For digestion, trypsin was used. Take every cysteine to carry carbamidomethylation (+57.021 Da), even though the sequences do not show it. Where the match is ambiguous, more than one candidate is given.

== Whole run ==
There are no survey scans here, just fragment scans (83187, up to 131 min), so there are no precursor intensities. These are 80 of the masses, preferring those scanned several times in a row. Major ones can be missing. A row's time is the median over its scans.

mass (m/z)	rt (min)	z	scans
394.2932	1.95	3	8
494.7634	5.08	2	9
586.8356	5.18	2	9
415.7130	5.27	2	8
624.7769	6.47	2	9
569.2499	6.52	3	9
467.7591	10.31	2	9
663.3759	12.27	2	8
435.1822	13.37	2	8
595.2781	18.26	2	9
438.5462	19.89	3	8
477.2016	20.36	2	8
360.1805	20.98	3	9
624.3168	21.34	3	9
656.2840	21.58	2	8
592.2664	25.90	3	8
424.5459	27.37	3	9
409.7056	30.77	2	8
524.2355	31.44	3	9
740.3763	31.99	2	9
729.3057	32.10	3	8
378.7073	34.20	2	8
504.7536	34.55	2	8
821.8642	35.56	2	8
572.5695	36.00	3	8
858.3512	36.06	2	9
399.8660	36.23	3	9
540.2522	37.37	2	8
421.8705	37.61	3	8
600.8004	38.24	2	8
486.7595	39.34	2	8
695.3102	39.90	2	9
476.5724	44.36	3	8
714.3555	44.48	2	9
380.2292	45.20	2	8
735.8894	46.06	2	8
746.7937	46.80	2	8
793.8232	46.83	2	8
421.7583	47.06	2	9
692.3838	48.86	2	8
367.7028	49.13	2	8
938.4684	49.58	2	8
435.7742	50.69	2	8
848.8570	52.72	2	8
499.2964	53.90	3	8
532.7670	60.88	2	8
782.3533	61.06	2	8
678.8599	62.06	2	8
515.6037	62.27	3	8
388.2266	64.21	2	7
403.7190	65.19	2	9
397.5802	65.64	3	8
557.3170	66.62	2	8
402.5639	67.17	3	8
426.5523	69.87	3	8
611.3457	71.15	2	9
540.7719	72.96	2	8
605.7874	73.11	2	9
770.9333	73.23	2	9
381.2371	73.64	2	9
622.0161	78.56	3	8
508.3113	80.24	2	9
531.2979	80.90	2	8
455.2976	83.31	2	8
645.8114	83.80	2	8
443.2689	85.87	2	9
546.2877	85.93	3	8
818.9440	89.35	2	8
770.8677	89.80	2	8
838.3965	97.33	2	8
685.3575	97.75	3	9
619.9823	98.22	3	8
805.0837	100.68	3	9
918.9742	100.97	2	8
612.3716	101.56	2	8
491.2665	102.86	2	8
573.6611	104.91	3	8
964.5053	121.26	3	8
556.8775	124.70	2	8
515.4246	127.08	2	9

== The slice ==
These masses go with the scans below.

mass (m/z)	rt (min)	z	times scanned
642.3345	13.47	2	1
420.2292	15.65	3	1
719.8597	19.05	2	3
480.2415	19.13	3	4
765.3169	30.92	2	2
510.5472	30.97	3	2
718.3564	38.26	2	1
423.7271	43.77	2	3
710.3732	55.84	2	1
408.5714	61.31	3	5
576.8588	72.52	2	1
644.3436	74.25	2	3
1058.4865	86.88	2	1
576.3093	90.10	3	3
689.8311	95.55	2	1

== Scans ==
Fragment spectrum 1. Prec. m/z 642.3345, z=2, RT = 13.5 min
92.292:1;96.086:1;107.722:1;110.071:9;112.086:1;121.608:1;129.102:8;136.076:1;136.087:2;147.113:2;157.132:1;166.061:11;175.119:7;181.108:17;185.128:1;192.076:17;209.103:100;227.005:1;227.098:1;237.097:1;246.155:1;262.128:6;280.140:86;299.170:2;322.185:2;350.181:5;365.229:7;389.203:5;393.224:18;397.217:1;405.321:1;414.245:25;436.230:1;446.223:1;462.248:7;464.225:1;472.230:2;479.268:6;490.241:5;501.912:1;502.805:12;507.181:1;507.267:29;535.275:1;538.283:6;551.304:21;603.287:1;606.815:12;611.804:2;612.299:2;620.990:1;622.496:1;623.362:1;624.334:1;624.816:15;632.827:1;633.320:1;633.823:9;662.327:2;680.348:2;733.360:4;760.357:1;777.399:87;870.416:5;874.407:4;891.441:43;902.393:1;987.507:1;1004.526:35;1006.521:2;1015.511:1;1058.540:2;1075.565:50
Explained peaks: 175.119 is y_1 +R | 246.155 is y_2 +A | 414.245 is y_4 +PA | 551.304 is y_5 +H | 680.348 is y_6 +E | 777.399 is y_7 +P | 389.203 is y_7++ | 891.441 is y_8 +N | 446.223 is y_8++ | 1004.526 is y_9 +L | 1075.565 is y_10 +A | 538.283 is y_10++ | 606.815 is y_11++ +H | 209.103 is b_2 +AH | 280.140 is b_3 +A | 393.224 is b_4 +L | 507.267 is b_5 +N | 733.360 is b_7 +PE | 870.416 is b_8 +H | 397.217 is y_4-NH3 | 874.407 is y_8-NH3 | 987.507 is y_9-NH3 | 1058.540 is y_10-NH3 | 262.128 is b_3-H2O | 490.241 is b_5-NH3 | 181.108 is a_2 | 365.229 is a_4 | 479.268 is a_5 | 633.320 is parent-H2O++ | 633.823 is parent-NH3++ | 157.132 is int(AL-CO) | 185.128 is int(AL) | 299.170 is int(ALN) | 322.185 is int(HAL) | 436.230 is int(HALN) | 603.287 is int(PEHPAA) | 110.071 is imm(H) | 112.086 is imm(R-NH3)
Top candidate: AHALNPEHPAAR
Conf.: 99%
Not ruled out: none close

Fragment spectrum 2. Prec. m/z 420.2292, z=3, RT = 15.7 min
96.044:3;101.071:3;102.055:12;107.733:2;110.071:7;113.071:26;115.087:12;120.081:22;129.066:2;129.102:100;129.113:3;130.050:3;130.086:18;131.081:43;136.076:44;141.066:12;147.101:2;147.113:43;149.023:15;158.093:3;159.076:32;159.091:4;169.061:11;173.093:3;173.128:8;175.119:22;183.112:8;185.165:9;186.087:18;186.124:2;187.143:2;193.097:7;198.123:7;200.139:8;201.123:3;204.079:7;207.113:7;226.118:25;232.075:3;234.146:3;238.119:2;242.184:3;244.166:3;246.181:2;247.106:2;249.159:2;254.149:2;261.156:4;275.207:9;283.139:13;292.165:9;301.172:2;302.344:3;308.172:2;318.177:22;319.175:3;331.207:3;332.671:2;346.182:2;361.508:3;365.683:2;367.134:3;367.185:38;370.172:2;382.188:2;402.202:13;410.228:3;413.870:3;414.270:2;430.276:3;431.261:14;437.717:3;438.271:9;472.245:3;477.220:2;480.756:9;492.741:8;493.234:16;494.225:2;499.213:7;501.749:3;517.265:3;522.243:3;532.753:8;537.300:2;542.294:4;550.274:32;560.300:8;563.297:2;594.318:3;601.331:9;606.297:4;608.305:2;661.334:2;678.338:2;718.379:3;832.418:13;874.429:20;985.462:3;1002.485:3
Explained peaks: 147.113 is y_1 +K | 261.156 is y_2 +N | 131.081 is y_2++ | 318.177 is y_3 +G | 431.261 is y_4 +L | 560.300 is y_5 +E | 718.379 is y_7 +GT | 832.418 is y_8 +N | 480.756 is y_9++ +K | 537.300 is y_10++ +I | 594.318 is y_11++ +N | 186.087 is b_2 +AN | 129.102 is y_1-H2O | 130.086 is y_1-NH3 | 542.294 is y_5-H2O | 472.245 is y_9-NH3++ | 169.061 is b_2-NH3 | 158.093 is a_2 | 102.055 is imm(E)
Top candidate: ANIKNGTELGNK
Conf.: 99%
Not ruled out: none close

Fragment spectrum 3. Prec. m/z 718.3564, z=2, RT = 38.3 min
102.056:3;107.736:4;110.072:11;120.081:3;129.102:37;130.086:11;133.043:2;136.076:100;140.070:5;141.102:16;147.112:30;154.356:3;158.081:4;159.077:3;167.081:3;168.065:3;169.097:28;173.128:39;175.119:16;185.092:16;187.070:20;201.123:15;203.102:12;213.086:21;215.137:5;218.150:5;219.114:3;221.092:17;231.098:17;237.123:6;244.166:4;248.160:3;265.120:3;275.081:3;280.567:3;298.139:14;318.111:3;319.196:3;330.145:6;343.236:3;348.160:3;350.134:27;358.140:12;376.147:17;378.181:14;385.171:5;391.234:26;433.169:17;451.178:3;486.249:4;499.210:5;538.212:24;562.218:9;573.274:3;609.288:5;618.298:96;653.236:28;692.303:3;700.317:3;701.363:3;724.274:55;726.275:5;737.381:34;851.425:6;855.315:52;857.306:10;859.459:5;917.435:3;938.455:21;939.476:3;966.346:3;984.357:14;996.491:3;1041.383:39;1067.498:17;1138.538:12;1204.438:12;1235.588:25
Explained peaks: 147.112 is y_1 +K | 248.160 is y_2 +T | 319.196 is y_3 +A | 737.381 is y_7 | 851.425 is y_8 +N | 938.455 is y_9 +S | 1067.498 is y_10 +E | 1138.538 is y_11 +A | 1235.588 is y_12 +P | 618.298 is y_12++ | 201.123 is b_2 +TV | 129.102 is y_1-H2O | 130.086 is y_1-NH3 | 609.288 is y_12-H2O++ | 173.128 is a_2 | 298.139 is int(PAE) | 385.171 is int(PAES) | 499.210 is int(PAESN) | 102.056 is imm(E) | 136.076 is imm(Y)
Top candidate: TVPAESNPTGYATK
Conf.: 99%
Not ruled out: none close
Another precursor seems to contribute: ETYGEMADCCAK/2 at m/z 717.77, with 218.150 is y_2 | 231.098 is b_2 | 378.181 is y_3 | 538.212 is y_4 | 653.236 is y_5 | 724.274 is y_6 | 855.315 is y_7 | 984.357 is y_8 | 1041.383 is y_9 | 1204.438 is y_10

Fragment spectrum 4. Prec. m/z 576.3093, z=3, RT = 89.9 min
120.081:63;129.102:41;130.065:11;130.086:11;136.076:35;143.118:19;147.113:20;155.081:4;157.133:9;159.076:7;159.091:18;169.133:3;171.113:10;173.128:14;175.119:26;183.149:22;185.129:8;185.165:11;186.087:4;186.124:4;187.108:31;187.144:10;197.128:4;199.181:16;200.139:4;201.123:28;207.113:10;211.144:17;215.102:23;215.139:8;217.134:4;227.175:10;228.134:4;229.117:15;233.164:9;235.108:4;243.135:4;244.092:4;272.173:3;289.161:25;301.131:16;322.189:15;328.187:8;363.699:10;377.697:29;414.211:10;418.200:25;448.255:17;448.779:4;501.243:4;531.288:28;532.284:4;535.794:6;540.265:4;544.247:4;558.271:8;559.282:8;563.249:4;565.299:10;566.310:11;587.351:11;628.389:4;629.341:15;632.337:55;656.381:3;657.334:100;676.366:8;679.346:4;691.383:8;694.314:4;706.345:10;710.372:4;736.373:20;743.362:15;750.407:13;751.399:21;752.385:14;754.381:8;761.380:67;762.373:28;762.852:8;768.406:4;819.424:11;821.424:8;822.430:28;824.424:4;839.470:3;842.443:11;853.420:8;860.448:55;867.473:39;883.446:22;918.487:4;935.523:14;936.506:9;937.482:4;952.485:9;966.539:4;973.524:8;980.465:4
Explained peaks: 175.119 is y_1 +R | 289.161 is y_2 +N | 418.200 is y_3 +E | 531.288 is y_4 +L | 632.337 is y_5 +T | 761.380 is y_6 +E | 860.448 is y_7 +V | 973.524 is y_8 +I | 535.794 is y_9++ +P | 301.131 is b_2 +YH | 414.211 is b_3 +I | 501.243 is b_4 +S | 558.271 is b_5 +G | 657.334 is b_6 +V | 754.381 is b_7 +P | 377.697 is b_7++ | 867.473 is b_8 +I | 966.539 is b_9 +V | 743.362 is y_6-H2O | 842.443 is y_7-H2O | 540.265 is b_5-H2O | 736.373 is b_7-H2O | 629.341 is a_6 | 169.133 is int(VP-CO) | 173.128 is int(IS-CO) | 183.149 is int(PI-CO) | 187.144 is int(TL-CO) | 197.128 is int(VP) | 201.123 is int(IS) | 211.144 is int(PI) | 215.139 is int(TL) | 229.117 is int(VE) | 243.135 is int(LE) | 244.092 is int(EN) | 136.076 is imm(Y)
Top candidate: YHISGVPIVETLENR
Conf.: 99%
Not ruled out: none close

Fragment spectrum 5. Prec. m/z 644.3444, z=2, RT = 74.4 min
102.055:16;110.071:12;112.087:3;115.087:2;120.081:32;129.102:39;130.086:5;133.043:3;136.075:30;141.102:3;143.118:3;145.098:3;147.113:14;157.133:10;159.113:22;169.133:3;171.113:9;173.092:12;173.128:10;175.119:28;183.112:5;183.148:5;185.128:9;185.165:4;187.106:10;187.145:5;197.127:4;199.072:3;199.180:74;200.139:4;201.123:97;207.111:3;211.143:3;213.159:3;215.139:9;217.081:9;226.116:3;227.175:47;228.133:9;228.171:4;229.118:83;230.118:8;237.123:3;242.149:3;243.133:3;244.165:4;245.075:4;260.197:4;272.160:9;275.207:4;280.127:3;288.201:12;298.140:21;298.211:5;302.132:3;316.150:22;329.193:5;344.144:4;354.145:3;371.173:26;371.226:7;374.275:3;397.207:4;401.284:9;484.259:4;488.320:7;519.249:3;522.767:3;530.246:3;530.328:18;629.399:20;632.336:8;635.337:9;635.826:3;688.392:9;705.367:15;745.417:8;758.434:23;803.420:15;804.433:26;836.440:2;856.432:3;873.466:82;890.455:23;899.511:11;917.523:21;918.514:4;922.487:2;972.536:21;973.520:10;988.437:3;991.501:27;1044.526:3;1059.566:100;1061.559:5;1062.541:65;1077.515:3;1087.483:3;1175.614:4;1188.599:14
Explained peaks: 175.119 is y_1 +R | 288.201 is y_2 +I | 401.284 is y_3 +I | 530.328 is y_4 +E | 629.399 is y_5 +V | 758.434 is y_6 +E | 873.466 is y_7 +D | 972.536 is y_8 +V | 1059.566 is y_9 +S | 1188.599 is y_10 +E | 229.118 is b_2 +VE | 316.150 is b_3 +S | 530.246 is b_5 +VD | 856.432 is y_7-NH3 | 298.140 is b_3-H2O | 397.207 is b_4-H2O | 201.123 is a_2 | 635.337 is parent-H2O++ | 635.826 is parent-NH3++ | 159.113 is int(SV-CO) | 187.106 is int(SV) | 199.072 is int(ES-H2O) | 199.180 is int(II-CO) | 215.139 is int(EI-CO) | 217.081 is int(ES) | 227.175 is int(II) | 243.133 is int(EI) | 245.075 is int(DE) | 302.132 is int(SVD) | 344.144 is int(VDE) | 102.055 is imm(E) | 112.087 is imm(R-NH3)
Top candidate: VESVDEVEIIR
Conf.: 99%
Not ruled out: none close

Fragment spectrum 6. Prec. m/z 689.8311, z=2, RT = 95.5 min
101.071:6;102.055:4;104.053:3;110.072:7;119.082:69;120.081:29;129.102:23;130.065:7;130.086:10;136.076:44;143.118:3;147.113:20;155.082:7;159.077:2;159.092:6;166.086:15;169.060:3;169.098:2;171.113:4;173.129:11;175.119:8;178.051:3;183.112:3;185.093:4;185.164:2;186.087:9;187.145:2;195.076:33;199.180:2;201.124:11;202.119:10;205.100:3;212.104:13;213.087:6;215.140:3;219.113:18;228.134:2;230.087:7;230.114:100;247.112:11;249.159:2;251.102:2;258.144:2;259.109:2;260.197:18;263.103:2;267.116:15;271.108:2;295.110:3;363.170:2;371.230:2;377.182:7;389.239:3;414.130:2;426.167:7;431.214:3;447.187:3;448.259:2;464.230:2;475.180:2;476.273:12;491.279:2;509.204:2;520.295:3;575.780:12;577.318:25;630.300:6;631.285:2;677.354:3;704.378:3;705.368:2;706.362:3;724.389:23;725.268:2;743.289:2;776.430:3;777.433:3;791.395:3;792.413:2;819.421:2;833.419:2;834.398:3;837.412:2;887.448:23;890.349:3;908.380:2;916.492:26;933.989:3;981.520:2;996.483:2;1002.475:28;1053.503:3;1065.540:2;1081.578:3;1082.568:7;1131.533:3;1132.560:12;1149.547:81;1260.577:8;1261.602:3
Explained peaks: -
Top candidate: no reliable match

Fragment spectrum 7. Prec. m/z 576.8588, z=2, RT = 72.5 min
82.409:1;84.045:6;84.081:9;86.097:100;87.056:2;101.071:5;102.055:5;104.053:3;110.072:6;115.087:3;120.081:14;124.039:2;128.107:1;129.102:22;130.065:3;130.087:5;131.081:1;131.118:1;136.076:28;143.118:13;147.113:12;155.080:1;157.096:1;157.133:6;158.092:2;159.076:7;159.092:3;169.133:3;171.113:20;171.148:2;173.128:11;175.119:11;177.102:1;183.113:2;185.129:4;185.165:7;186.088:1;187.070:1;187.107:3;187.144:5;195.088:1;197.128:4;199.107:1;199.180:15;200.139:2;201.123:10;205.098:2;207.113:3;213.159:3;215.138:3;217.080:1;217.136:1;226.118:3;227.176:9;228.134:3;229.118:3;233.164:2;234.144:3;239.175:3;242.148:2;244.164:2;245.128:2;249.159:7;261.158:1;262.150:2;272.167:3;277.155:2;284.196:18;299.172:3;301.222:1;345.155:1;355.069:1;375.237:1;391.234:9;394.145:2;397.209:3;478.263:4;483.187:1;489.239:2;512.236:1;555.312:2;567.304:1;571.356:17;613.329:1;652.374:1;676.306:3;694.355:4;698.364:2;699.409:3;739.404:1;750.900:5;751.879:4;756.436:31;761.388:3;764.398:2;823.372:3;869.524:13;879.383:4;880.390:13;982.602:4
Explained peaks: 175.119 is y_1 +R | 262.150 is y_2 +S | 375.237 is y_3 +I | 571.356 is y_5 +PV | 699.409 is y_6 +Q | 756.436 is y_7 +G | 869.524 is y_8 +L | 982.602 is y_9 +I | 171.113 is b_2 +AV | 284.196 is b_3 +I | 158.092 is y_1-NH3 | 739.404 is y_7-NH3 | 143.118 is a_2 | 169.133 is int(PV-CO) | 173.128 is int(IS-CO) | 183.113 is int(IS-H2O) | 185.165 is int(VI-CO) | 186.088 is int(GQ) | 197.128 is int(PV) | 199.180 is int(IL-CO) | 201.123 is int(IS) | 213.159 is int(VI) | 226.118 is int(QP) | 227.176 is int(IL) | 299.172 is int(LGQ) | 84.045 is imm(Q-NH3) | 86.097 is imm(L/I) | 101.071 is imm(Q)
Top candidate: AVILGQPVISR
Conf.: 99%
Not ruled out: none close

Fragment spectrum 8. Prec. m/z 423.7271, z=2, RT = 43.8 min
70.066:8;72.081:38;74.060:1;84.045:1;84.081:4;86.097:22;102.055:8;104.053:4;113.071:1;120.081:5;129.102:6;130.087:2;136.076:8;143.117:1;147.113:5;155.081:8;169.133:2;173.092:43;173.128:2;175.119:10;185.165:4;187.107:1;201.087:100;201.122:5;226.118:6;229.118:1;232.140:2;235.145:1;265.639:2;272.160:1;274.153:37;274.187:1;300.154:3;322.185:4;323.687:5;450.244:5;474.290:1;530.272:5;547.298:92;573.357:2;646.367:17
Explained peaks: 175.119 is y_1 +R | 322.185 is y_2 +F | 450.244 is y_3 +Q | 547.298 is y_4 +P | 274.153 is y_4++ | 646.367 is y_5 +V | 323.687 is y_5++ | 201.087 is b_2 +AE | 300.154 is b_3 +V | 530.272 is y_4-NH3 | 265.639 is y_4-NH3++ | 173.092 is a_2 | 272.160 is a_3 | 201.122 is int(EV-CO) | 226.118 is int(PQ) | 229.118 is int(EV) | 70.066 is imm(P) | 72.081 is imm(V) | 84.045 is imm(E-H2O) | 102.055 is imm(E) | 120.081 is imm(F)
Top candidate: AEVPQFR
Conf.: 75%
Not ruled out: none close

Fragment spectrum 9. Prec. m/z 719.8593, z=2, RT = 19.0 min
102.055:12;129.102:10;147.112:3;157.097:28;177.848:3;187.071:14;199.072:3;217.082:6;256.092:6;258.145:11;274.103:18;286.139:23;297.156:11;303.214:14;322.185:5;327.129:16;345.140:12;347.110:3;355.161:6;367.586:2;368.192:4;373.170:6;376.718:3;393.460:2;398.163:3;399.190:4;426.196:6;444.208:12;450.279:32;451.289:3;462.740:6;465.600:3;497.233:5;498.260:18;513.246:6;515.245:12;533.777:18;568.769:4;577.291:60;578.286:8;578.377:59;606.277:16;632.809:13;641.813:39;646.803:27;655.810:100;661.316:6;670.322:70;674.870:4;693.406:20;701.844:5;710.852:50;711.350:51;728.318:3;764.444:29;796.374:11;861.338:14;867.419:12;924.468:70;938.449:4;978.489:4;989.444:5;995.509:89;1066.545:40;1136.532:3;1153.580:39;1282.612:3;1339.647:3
Explained peaks: 147.112 is y_1 +K | 303.214 is y_2 +R | 450.279 is y_3 +F | 578.377 is y_4 +K | 693.406 is y_5 +D | 764.444 is y_6 +A | 924.468 is y_7 +C | 462.740 is y_7++ | 995.509 is y_8 +A | 498.260 is y_8++ | 1066.545 is y_9 +A | 533.777 is y_9++ | 1153.580 is y_10 +S | 577.291 is y_10++ | 1282.612 is y_11 +E | 641.813 is y_11++ | 1339.647 is y_12 +G | 670.322 is y_12++ | 157.097 is b_2 +VG | 286.139 is b_3 +E | 373.170 is b_4 +S | 444.208 is b_5 +A | 515.245 is b_6 +A | 861.338 is b_9 +CAD | 989.444 is b_10 +K | 646.803 is b_12++ +FR | 978.489 is y_8-NH3 | 1136.532 is y_10-NH3 | 568.769 is y_10-NH3++ | 632.809 is y_11-H2O++ | 661.316 is y_12-H2O++ | 355.161 is b_4-H2O | 426.196 is b_5-H2O | 497.233 is b_6-H2O | 129.102 is a_2 | 258.145 is a_3 | 710.852 is parent-H2O++ | 711.350 is parent-NH3++ | 187.071 is int(GE) | 199.072 is int(ES-H2O) | 217.082 is int(ES) | 256.092 is int(GES-H2O) | 274.103 is int(GES) | 345.140 is int(GESA) | 102.055 is imm(E)
Top candidate: VGESAACADKFRK
Conf.: 99%
Not ruled out: none close

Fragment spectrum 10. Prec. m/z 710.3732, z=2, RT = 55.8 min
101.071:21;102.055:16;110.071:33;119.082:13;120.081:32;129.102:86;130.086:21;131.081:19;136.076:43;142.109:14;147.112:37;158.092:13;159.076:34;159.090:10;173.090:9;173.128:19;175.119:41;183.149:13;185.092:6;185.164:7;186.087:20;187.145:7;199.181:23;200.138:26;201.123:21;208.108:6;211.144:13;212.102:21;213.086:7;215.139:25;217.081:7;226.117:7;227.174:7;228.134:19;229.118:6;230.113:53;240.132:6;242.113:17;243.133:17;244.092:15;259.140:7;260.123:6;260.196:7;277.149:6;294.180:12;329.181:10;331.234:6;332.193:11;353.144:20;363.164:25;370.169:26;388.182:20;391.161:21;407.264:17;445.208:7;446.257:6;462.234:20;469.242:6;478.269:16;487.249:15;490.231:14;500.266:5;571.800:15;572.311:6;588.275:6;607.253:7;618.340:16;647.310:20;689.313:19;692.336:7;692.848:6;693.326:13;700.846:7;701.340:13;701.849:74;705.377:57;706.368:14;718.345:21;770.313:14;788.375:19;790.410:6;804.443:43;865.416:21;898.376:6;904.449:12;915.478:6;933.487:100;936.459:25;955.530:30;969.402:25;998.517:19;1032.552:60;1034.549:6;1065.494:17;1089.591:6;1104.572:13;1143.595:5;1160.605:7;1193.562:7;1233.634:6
Explained peaks: 147.112 is y_1 +K | 260.196 is y_2 +I | 331.234 is y_3 +A | 446.257 is y_4 +D | 618.340 is y_6 +AT | 705.377 is y_7 +S | 804.443 is y_8 +V | 933.487 is y_9 +E | 1032.552 is y_10 +V | 1160.605 is y_11 +Q | 159.076 is b_2 +SA | 260.123 is b_3 +T | 388.182 is b_4 +Q | 487.249 is b_5 +V | 129.102 is y_1-H2O | 130.086 is y_1-NH3 | 915.478 is y_9-H2O | 1143.595 is y_11-NH3 | 571.800 is y_11-H2O++ | 242.113 is b_3-H2O | 370.169 is b_4-H2O | 469.242 is b_5-H2O | 131.081 is a_2 | 701.849 is parent-NH3++ | 329.181 is int(TQV) | 101.071 is imm(Q) | 102.055 is imm(E)
Top candidate: SATQVEVSATDAIK
Conf.: 99%
Not ruled out: none close

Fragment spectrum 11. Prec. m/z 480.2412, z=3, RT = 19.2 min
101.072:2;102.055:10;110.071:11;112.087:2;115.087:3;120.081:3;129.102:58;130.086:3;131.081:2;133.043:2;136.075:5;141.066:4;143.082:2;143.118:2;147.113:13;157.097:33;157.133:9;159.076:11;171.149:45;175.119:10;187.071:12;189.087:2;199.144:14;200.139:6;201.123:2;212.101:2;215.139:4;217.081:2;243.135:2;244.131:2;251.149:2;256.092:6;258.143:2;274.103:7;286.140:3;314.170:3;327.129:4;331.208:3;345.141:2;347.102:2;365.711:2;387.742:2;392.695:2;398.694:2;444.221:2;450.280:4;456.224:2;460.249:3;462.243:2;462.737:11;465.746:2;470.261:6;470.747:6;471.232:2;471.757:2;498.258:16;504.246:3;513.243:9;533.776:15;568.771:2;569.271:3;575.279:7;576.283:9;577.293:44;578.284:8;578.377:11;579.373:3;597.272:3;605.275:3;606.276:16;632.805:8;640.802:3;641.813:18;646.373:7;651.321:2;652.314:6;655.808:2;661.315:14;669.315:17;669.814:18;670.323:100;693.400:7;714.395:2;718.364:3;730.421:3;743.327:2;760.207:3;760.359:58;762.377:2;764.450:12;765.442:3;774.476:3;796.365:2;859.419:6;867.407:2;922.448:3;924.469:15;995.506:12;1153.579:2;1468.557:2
The same neutral mass as scan 9, in a different charge state and at about the same time. The peaks in common include scan 9's y_7++, y_8, y_8++, y_9++, y_10, y_10++, y_11++ and y_12++.
Explained peaks: 147.113 is y_1 +K | 450.280 is y_3 +FR | 578.377 is y_4 +K | 693.400 is y_5 +D | 764.450 is y_6 +A | 924.469 is y_7 +C | 462.737 is y_7++ | 995.506 is y_8 +A | 498.258 is y_8++ | 533.776 is y_9++ +A | 1153.579 is y_10 +S | 577.293 is y_10++ | 641.813 is y_11++ +E | 670.323 is y_12++ +G | 157.097 is b_2 +VG | 286.140 is b_3 +E | 130.086 is y_1-NH3 | 568.771 is y_10-NH3++ | 632.805 is y_11-H2O++ | 661.315 is y_12-H2O++ | 129.102 is a_2 | 258.143 is a_3 | 115.087 is int(AA-CO) | 131.081 is int(SA-CO) | 141.066 is int(SA-H2O) | 143.082 is int(AA) | 159.076 is int(SA) | 187.071 is int(GE) | 189.087 is int(ES-CO) | 217.081 is int(ES) | 244.131 is int(DK) | 256.092 is int(GES-H2O) | 274.103 is int(GES) | 345.141 is int(GESA) | 347.102 is int(CAD) | 102.055 is imm(E) | 112.087 is imm(R-NH3) | 120.081 is imm(F) | 133.043 is imm(C(cam)) | 569.271 is y_10-NH3++ 13C
Top candidate: VGESAACADKFRK
Conf.: 99%
Not ruled out: none close

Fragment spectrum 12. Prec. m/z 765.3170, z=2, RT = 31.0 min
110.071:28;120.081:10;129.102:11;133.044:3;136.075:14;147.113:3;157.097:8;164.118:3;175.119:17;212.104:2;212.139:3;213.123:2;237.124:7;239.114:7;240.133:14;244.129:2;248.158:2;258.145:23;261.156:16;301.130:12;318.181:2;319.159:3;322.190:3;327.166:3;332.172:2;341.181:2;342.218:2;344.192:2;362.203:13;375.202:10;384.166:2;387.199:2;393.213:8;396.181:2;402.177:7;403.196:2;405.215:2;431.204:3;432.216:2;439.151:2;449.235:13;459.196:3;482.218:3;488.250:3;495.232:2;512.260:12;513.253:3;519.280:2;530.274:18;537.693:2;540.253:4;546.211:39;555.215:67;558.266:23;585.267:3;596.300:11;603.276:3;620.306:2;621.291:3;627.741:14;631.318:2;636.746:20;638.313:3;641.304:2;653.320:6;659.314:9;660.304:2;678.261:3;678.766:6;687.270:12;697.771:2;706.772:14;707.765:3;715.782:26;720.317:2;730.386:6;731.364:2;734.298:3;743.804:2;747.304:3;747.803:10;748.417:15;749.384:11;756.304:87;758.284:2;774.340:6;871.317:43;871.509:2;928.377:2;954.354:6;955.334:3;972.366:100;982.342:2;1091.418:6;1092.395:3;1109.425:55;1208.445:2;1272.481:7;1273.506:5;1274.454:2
Explained peaks: 175.119 is y_1 +R | 322.190 is y_2 +F | 482.218 is y_3 +C | 871.317 is y_6 +DCN | 972.366 is y_7 +T | 1109.425 is y_8 +H | 555.215 is y_8++ | 1272.481 is y_9 +Y | 636.746 is y_9++ | 687.270 is y_10++ +T | 715.782 is y_11++ +G | 157.097 is b_2 +VG | 258.145 is b_3 +T | 558.266 is b_5 +YH | 659.314 is b_6 +T | 774.340 is b_7 +D | 1208.445 is b_10 +CNC | 678.261 is b_11++ +F | 954.354 is y_7-H2O | 955.334 is y_7-NH3 | 1091.418 is y_8-H2O | 1092.395 is y_8-NH3 | 546.211 is y_8-H2O++ | 627.741 is y_9-H2O++ | 706.772 is y_11-H2O++ | 240.133 is b_3-H2O | 403.196 is b_4-H2O | 540.253 is b_5-H2O | 641.304 is b_6-H2O | 129.102 is a_2 | 530.274 is a_5 | 631.318 is a_6 | 239.114 is int(HT) | 301.130 is int(YH) | 384.166 is int(TYH-H2O) | 402.177 is int(TYH) | 459.196 is int(GTYH) | 110.071 is imm(H) | 120.081 is imm(F) | 133.044 is imm(C(cam)) | 136.075 is imm(Y)
Top candidate: VGTYHTDCNCFR
Conf.: 99%
Not ruled out: none close

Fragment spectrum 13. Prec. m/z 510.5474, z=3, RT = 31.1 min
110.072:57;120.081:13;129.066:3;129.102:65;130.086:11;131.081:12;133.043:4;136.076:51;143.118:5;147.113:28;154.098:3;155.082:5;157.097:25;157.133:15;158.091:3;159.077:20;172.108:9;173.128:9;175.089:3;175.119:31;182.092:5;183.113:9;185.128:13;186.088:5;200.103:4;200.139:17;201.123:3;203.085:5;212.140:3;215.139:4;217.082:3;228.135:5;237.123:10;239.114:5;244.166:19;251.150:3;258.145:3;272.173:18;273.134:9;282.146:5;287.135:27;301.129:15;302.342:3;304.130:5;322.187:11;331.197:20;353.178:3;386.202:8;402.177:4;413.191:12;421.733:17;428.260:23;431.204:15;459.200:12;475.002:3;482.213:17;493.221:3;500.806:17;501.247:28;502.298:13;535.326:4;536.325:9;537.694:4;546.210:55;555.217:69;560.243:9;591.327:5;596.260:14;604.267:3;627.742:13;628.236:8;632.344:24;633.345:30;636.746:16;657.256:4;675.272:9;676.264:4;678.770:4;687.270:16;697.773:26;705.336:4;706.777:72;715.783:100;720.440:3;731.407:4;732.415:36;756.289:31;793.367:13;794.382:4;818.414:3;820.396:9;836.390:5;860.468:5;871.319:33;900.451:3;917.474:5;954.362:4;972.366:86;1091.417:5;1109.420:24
The same neutral mass as scan 12, in a different charge state and at about the same time. Recurring here: that scan's y_3, y_6, y_7, y_8, y_8++, y_9++, y_10++ and y_11++.
Explained peaks: 175.119 is y_1 +R | 322.187 is y_2 +F | 482.213 is y_3 +C | 596.260 is y_4 +N | 756.289 is y_5 +C | 871.319 is y_6 +D | 972.366 is y_7 +T | 1109.420 is y_8 +H | 555.217 is y_8++ | 636.746 is y_9++ +Y | 687.270 is y_10++ +T | 715.783 is y_11++ +G | 157.097 is b_2 +VG | 258.145 is b_3 +T | 158.091 is y_1-NH3 | 954.362 is y_7-H2O | 1091.417 is y_8-H2O | 546.210 is y_8-H2O++ | 627.742 is y_9-H2O++ | 628.236 is y_9-NH3++ | 706.777 is y_11-H2O++ | 129.102 is a_2 | 131.081 is int(GT-CO) | 159.077 is int(GT) | 217.082 is int(TD) | 239.114 is int(HT) | 273.134 is int(YH-CO) | 301.129 is int(YH) | 402.177 is int(TYH) | 459.200 is int(GTYH) | 110.072 is imm(H) | 120.081 is imm(F) | 133.043 is imm(C(cam)) | 136.076 is imm(Y)
Top candidate: VGTYHTDCNCFR
Conf.: 99%
Not ruled out: none close

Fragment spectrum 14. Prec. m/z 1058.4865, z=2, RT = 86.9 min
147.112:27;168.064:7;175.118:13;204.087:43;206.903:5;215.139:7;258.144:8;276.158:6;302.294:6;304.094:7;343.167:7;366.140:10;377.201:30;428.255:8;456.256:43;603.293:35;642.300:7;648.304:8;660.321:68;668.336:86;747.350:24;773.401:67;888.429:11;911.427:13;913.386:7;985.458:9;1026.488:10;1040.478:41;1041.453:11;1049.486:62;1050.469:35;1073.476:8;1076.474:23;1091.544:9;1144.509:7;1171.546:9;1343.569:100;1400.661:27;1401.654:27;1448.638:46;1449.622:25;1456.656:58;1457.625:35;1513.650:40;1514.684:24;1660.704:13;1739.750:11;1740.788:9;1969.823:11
Explained peaks: 147.112 is y_1 +K | 276.158 is y_2 +E | 377.201 is y_3 +T | 603.293 is y_5 +PE | 660.321 is y_6 +G | 773.401 is y_7 +I | 888.429 is y_8 +D | 1076.474 is y_10 +GM | 1448.638 is y_13 +GWE | 1660.704 is y_15 +PD | 343.167 is b_3 +RGE | 456.256 is b_4 +I | 668.336 is b_6 +PD | 911.427 is b_8 +GW | 1040.478 is b_9 +E | 1343.569 is b_12 +GMD | 1456.656 is b_13 +I | 1513.650 is b_14 +G | 1739.750 is b_16 +PE | 1969.823 is b_18 +TE | 258.144 is y_2-H2O | 642.300 is y_6-H2O | 1049.486 is parent-H2O++ | 304.094 is int(GMD)
Top candidate: RGEIPDGWEGMDIGPETEK
Conf.: 99%
Not ruled out: none close

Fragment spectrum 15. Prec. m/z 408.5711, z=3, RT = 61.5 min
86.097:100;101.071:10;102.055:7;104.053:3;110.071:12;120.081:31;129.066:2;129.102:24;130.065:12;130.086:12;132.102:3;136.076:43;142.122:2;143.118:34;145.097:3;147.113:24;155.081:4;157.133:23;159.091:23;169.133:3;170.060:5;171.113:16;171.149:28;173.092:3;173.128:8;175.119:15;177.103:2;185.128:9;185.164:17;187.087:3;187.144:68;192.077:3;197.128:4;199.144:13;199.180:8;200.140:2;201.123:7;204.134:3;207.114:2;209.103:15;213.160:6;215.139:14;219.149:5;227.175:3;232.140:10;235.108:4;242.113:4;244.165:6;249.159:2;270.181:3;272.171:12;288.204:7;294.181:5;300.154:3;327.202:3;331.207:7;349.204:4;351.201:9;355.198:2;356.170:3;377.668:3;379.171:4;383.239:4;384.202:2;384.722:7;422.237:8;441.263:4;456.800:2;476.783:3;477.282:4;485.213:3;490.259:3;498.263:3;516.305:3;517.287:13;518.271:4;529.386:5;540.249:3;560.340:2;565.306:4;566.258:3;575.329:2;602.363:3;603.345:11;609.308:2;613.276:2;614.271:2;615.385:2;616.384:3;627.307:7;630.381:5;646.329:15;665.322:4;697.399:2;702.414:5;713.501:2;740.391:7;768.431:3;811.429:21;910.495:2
Explained peaks: 147.113 is y_1 +K | 383.239 is y_3 +HV | 498.263 is y_4 +D | 627.307 is y_5 +E | 740.391 is y_6 +I | 811.429 is y_7 +A | 910.495 is y_8 +V | 215.139 is b_2 +TI | 129.102 is y_1-H2O | 130.086 is y_1-NH3 | 197.128 is b_2-H2O | 187.144 is a_2 | 270.181 is int(VVA) | 86.097 is imm(L/I) | 102.055 is imm(E) | 110.071 is imm(H)
Top candidate: TIVVAIEDHVK
Conf.: 99%
Not ruled out: none close

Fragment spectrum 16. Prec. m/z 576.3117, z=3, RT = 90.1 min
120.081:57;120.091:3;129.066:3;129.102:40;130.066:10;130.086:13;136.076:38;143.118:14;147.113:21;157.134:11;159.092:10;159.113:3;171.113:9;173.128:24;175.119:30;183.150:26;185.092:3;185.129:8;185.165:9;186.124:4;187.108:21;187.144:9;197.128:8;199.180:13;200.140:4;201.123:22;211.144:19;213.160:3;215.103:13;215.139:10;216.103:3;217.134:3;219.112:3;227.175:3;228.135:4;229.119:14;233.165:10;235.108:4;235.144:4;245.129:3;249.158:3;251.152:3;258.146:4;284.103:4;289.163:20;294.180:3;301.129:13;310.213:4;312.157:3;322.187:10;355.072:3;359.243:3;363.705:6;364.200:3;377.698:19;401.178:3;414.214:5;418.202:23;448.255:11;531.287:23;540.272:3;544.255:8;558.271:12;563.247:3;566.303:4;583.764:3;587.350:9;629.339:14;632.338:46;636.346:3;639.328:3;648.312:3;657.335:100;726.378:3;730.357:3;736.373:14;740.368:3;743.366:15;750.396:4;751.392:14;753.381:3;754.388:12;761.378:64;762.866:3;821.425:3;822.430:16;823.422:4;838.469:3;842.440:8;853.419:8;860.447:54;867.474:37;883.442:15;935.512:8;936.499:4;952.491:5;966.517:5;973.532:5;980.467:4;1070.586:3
The same precursor as scan 4 and at about the same time. Recurring here: scan 4's y_1, y_2, y_3, y_4, y_5, y_6, y_7 and y_8.
Explained peaks: 175.119 is y_1 +R | 289.163 is y_2 +N | 418.202 is y_3 +E | 531.287 is y_4 +L | 632.338 is y_5 +T | 761.378 is y_6 +E | 860.447 is y_7 +V | 973.532 is y_8 +I | 1070.586 is y_9 +P | 301.129 is b_2 +YH | 414.214 is b_3 +I | 558.271 is b_5 +SG | 657.335 is b_6 +V | 754.388 is b_7 +P | 377.698 is b_7++ | 867.474 is b_8 +I | 401.178 is y_3-NH3 | 743.366 is y_6-H2O | 842.440 is y_7-H2O | 639.328 is b_6-H2O | 736.373 is b_7-H2O | 629.339 is a_6 | 173.128 is int(IS-CO) | 183.150 is int(PI-CO) | 185.165 is int(IV-CO) | 187.144 is int(TL-CO) | 197.128 is int(VP) | 201.123 is int(IS) | 211.144 is int(PI) | 213.160 is int(IV) | 215.139 is int(TL) | 229.119 is int(VE) | 251.152 is int(HI) | 258.146 is int(ISG) | 310.213 is int(VPI) | 136.076 is imm(Y)
Top candidate: YHISGVPIVETLENR
Conf.: 99%
Not ruled out: none close

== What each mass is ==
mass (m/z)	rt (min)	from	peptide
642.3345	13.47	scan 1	AHALNPEHPAAR
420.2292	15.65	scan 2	ANIKNGTELGNK
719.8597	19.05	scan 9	VGESAACADKFRK
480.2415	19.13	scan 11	VGESAACADKFRK
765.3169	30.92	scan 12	VGTYHTDCNCFR
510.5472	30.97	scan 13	VGTYHTDCNCFR
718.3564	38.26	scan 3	TVPAESNPTGYATK
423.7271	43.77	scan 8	AEVPQFR (uncertain)
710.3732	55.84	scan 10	SATQVEVSATDAIK
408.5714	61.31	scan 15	TIVVAIEDHVK
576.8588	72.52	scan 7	AVILGQPVISR
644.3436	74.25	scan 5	VESVDEVEIIR
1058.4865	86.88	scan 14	RGEIPDGWEGMDIGPETEK
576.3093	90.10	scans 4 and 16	YHISGVPIVETLENR
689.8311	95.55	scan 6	unlabelled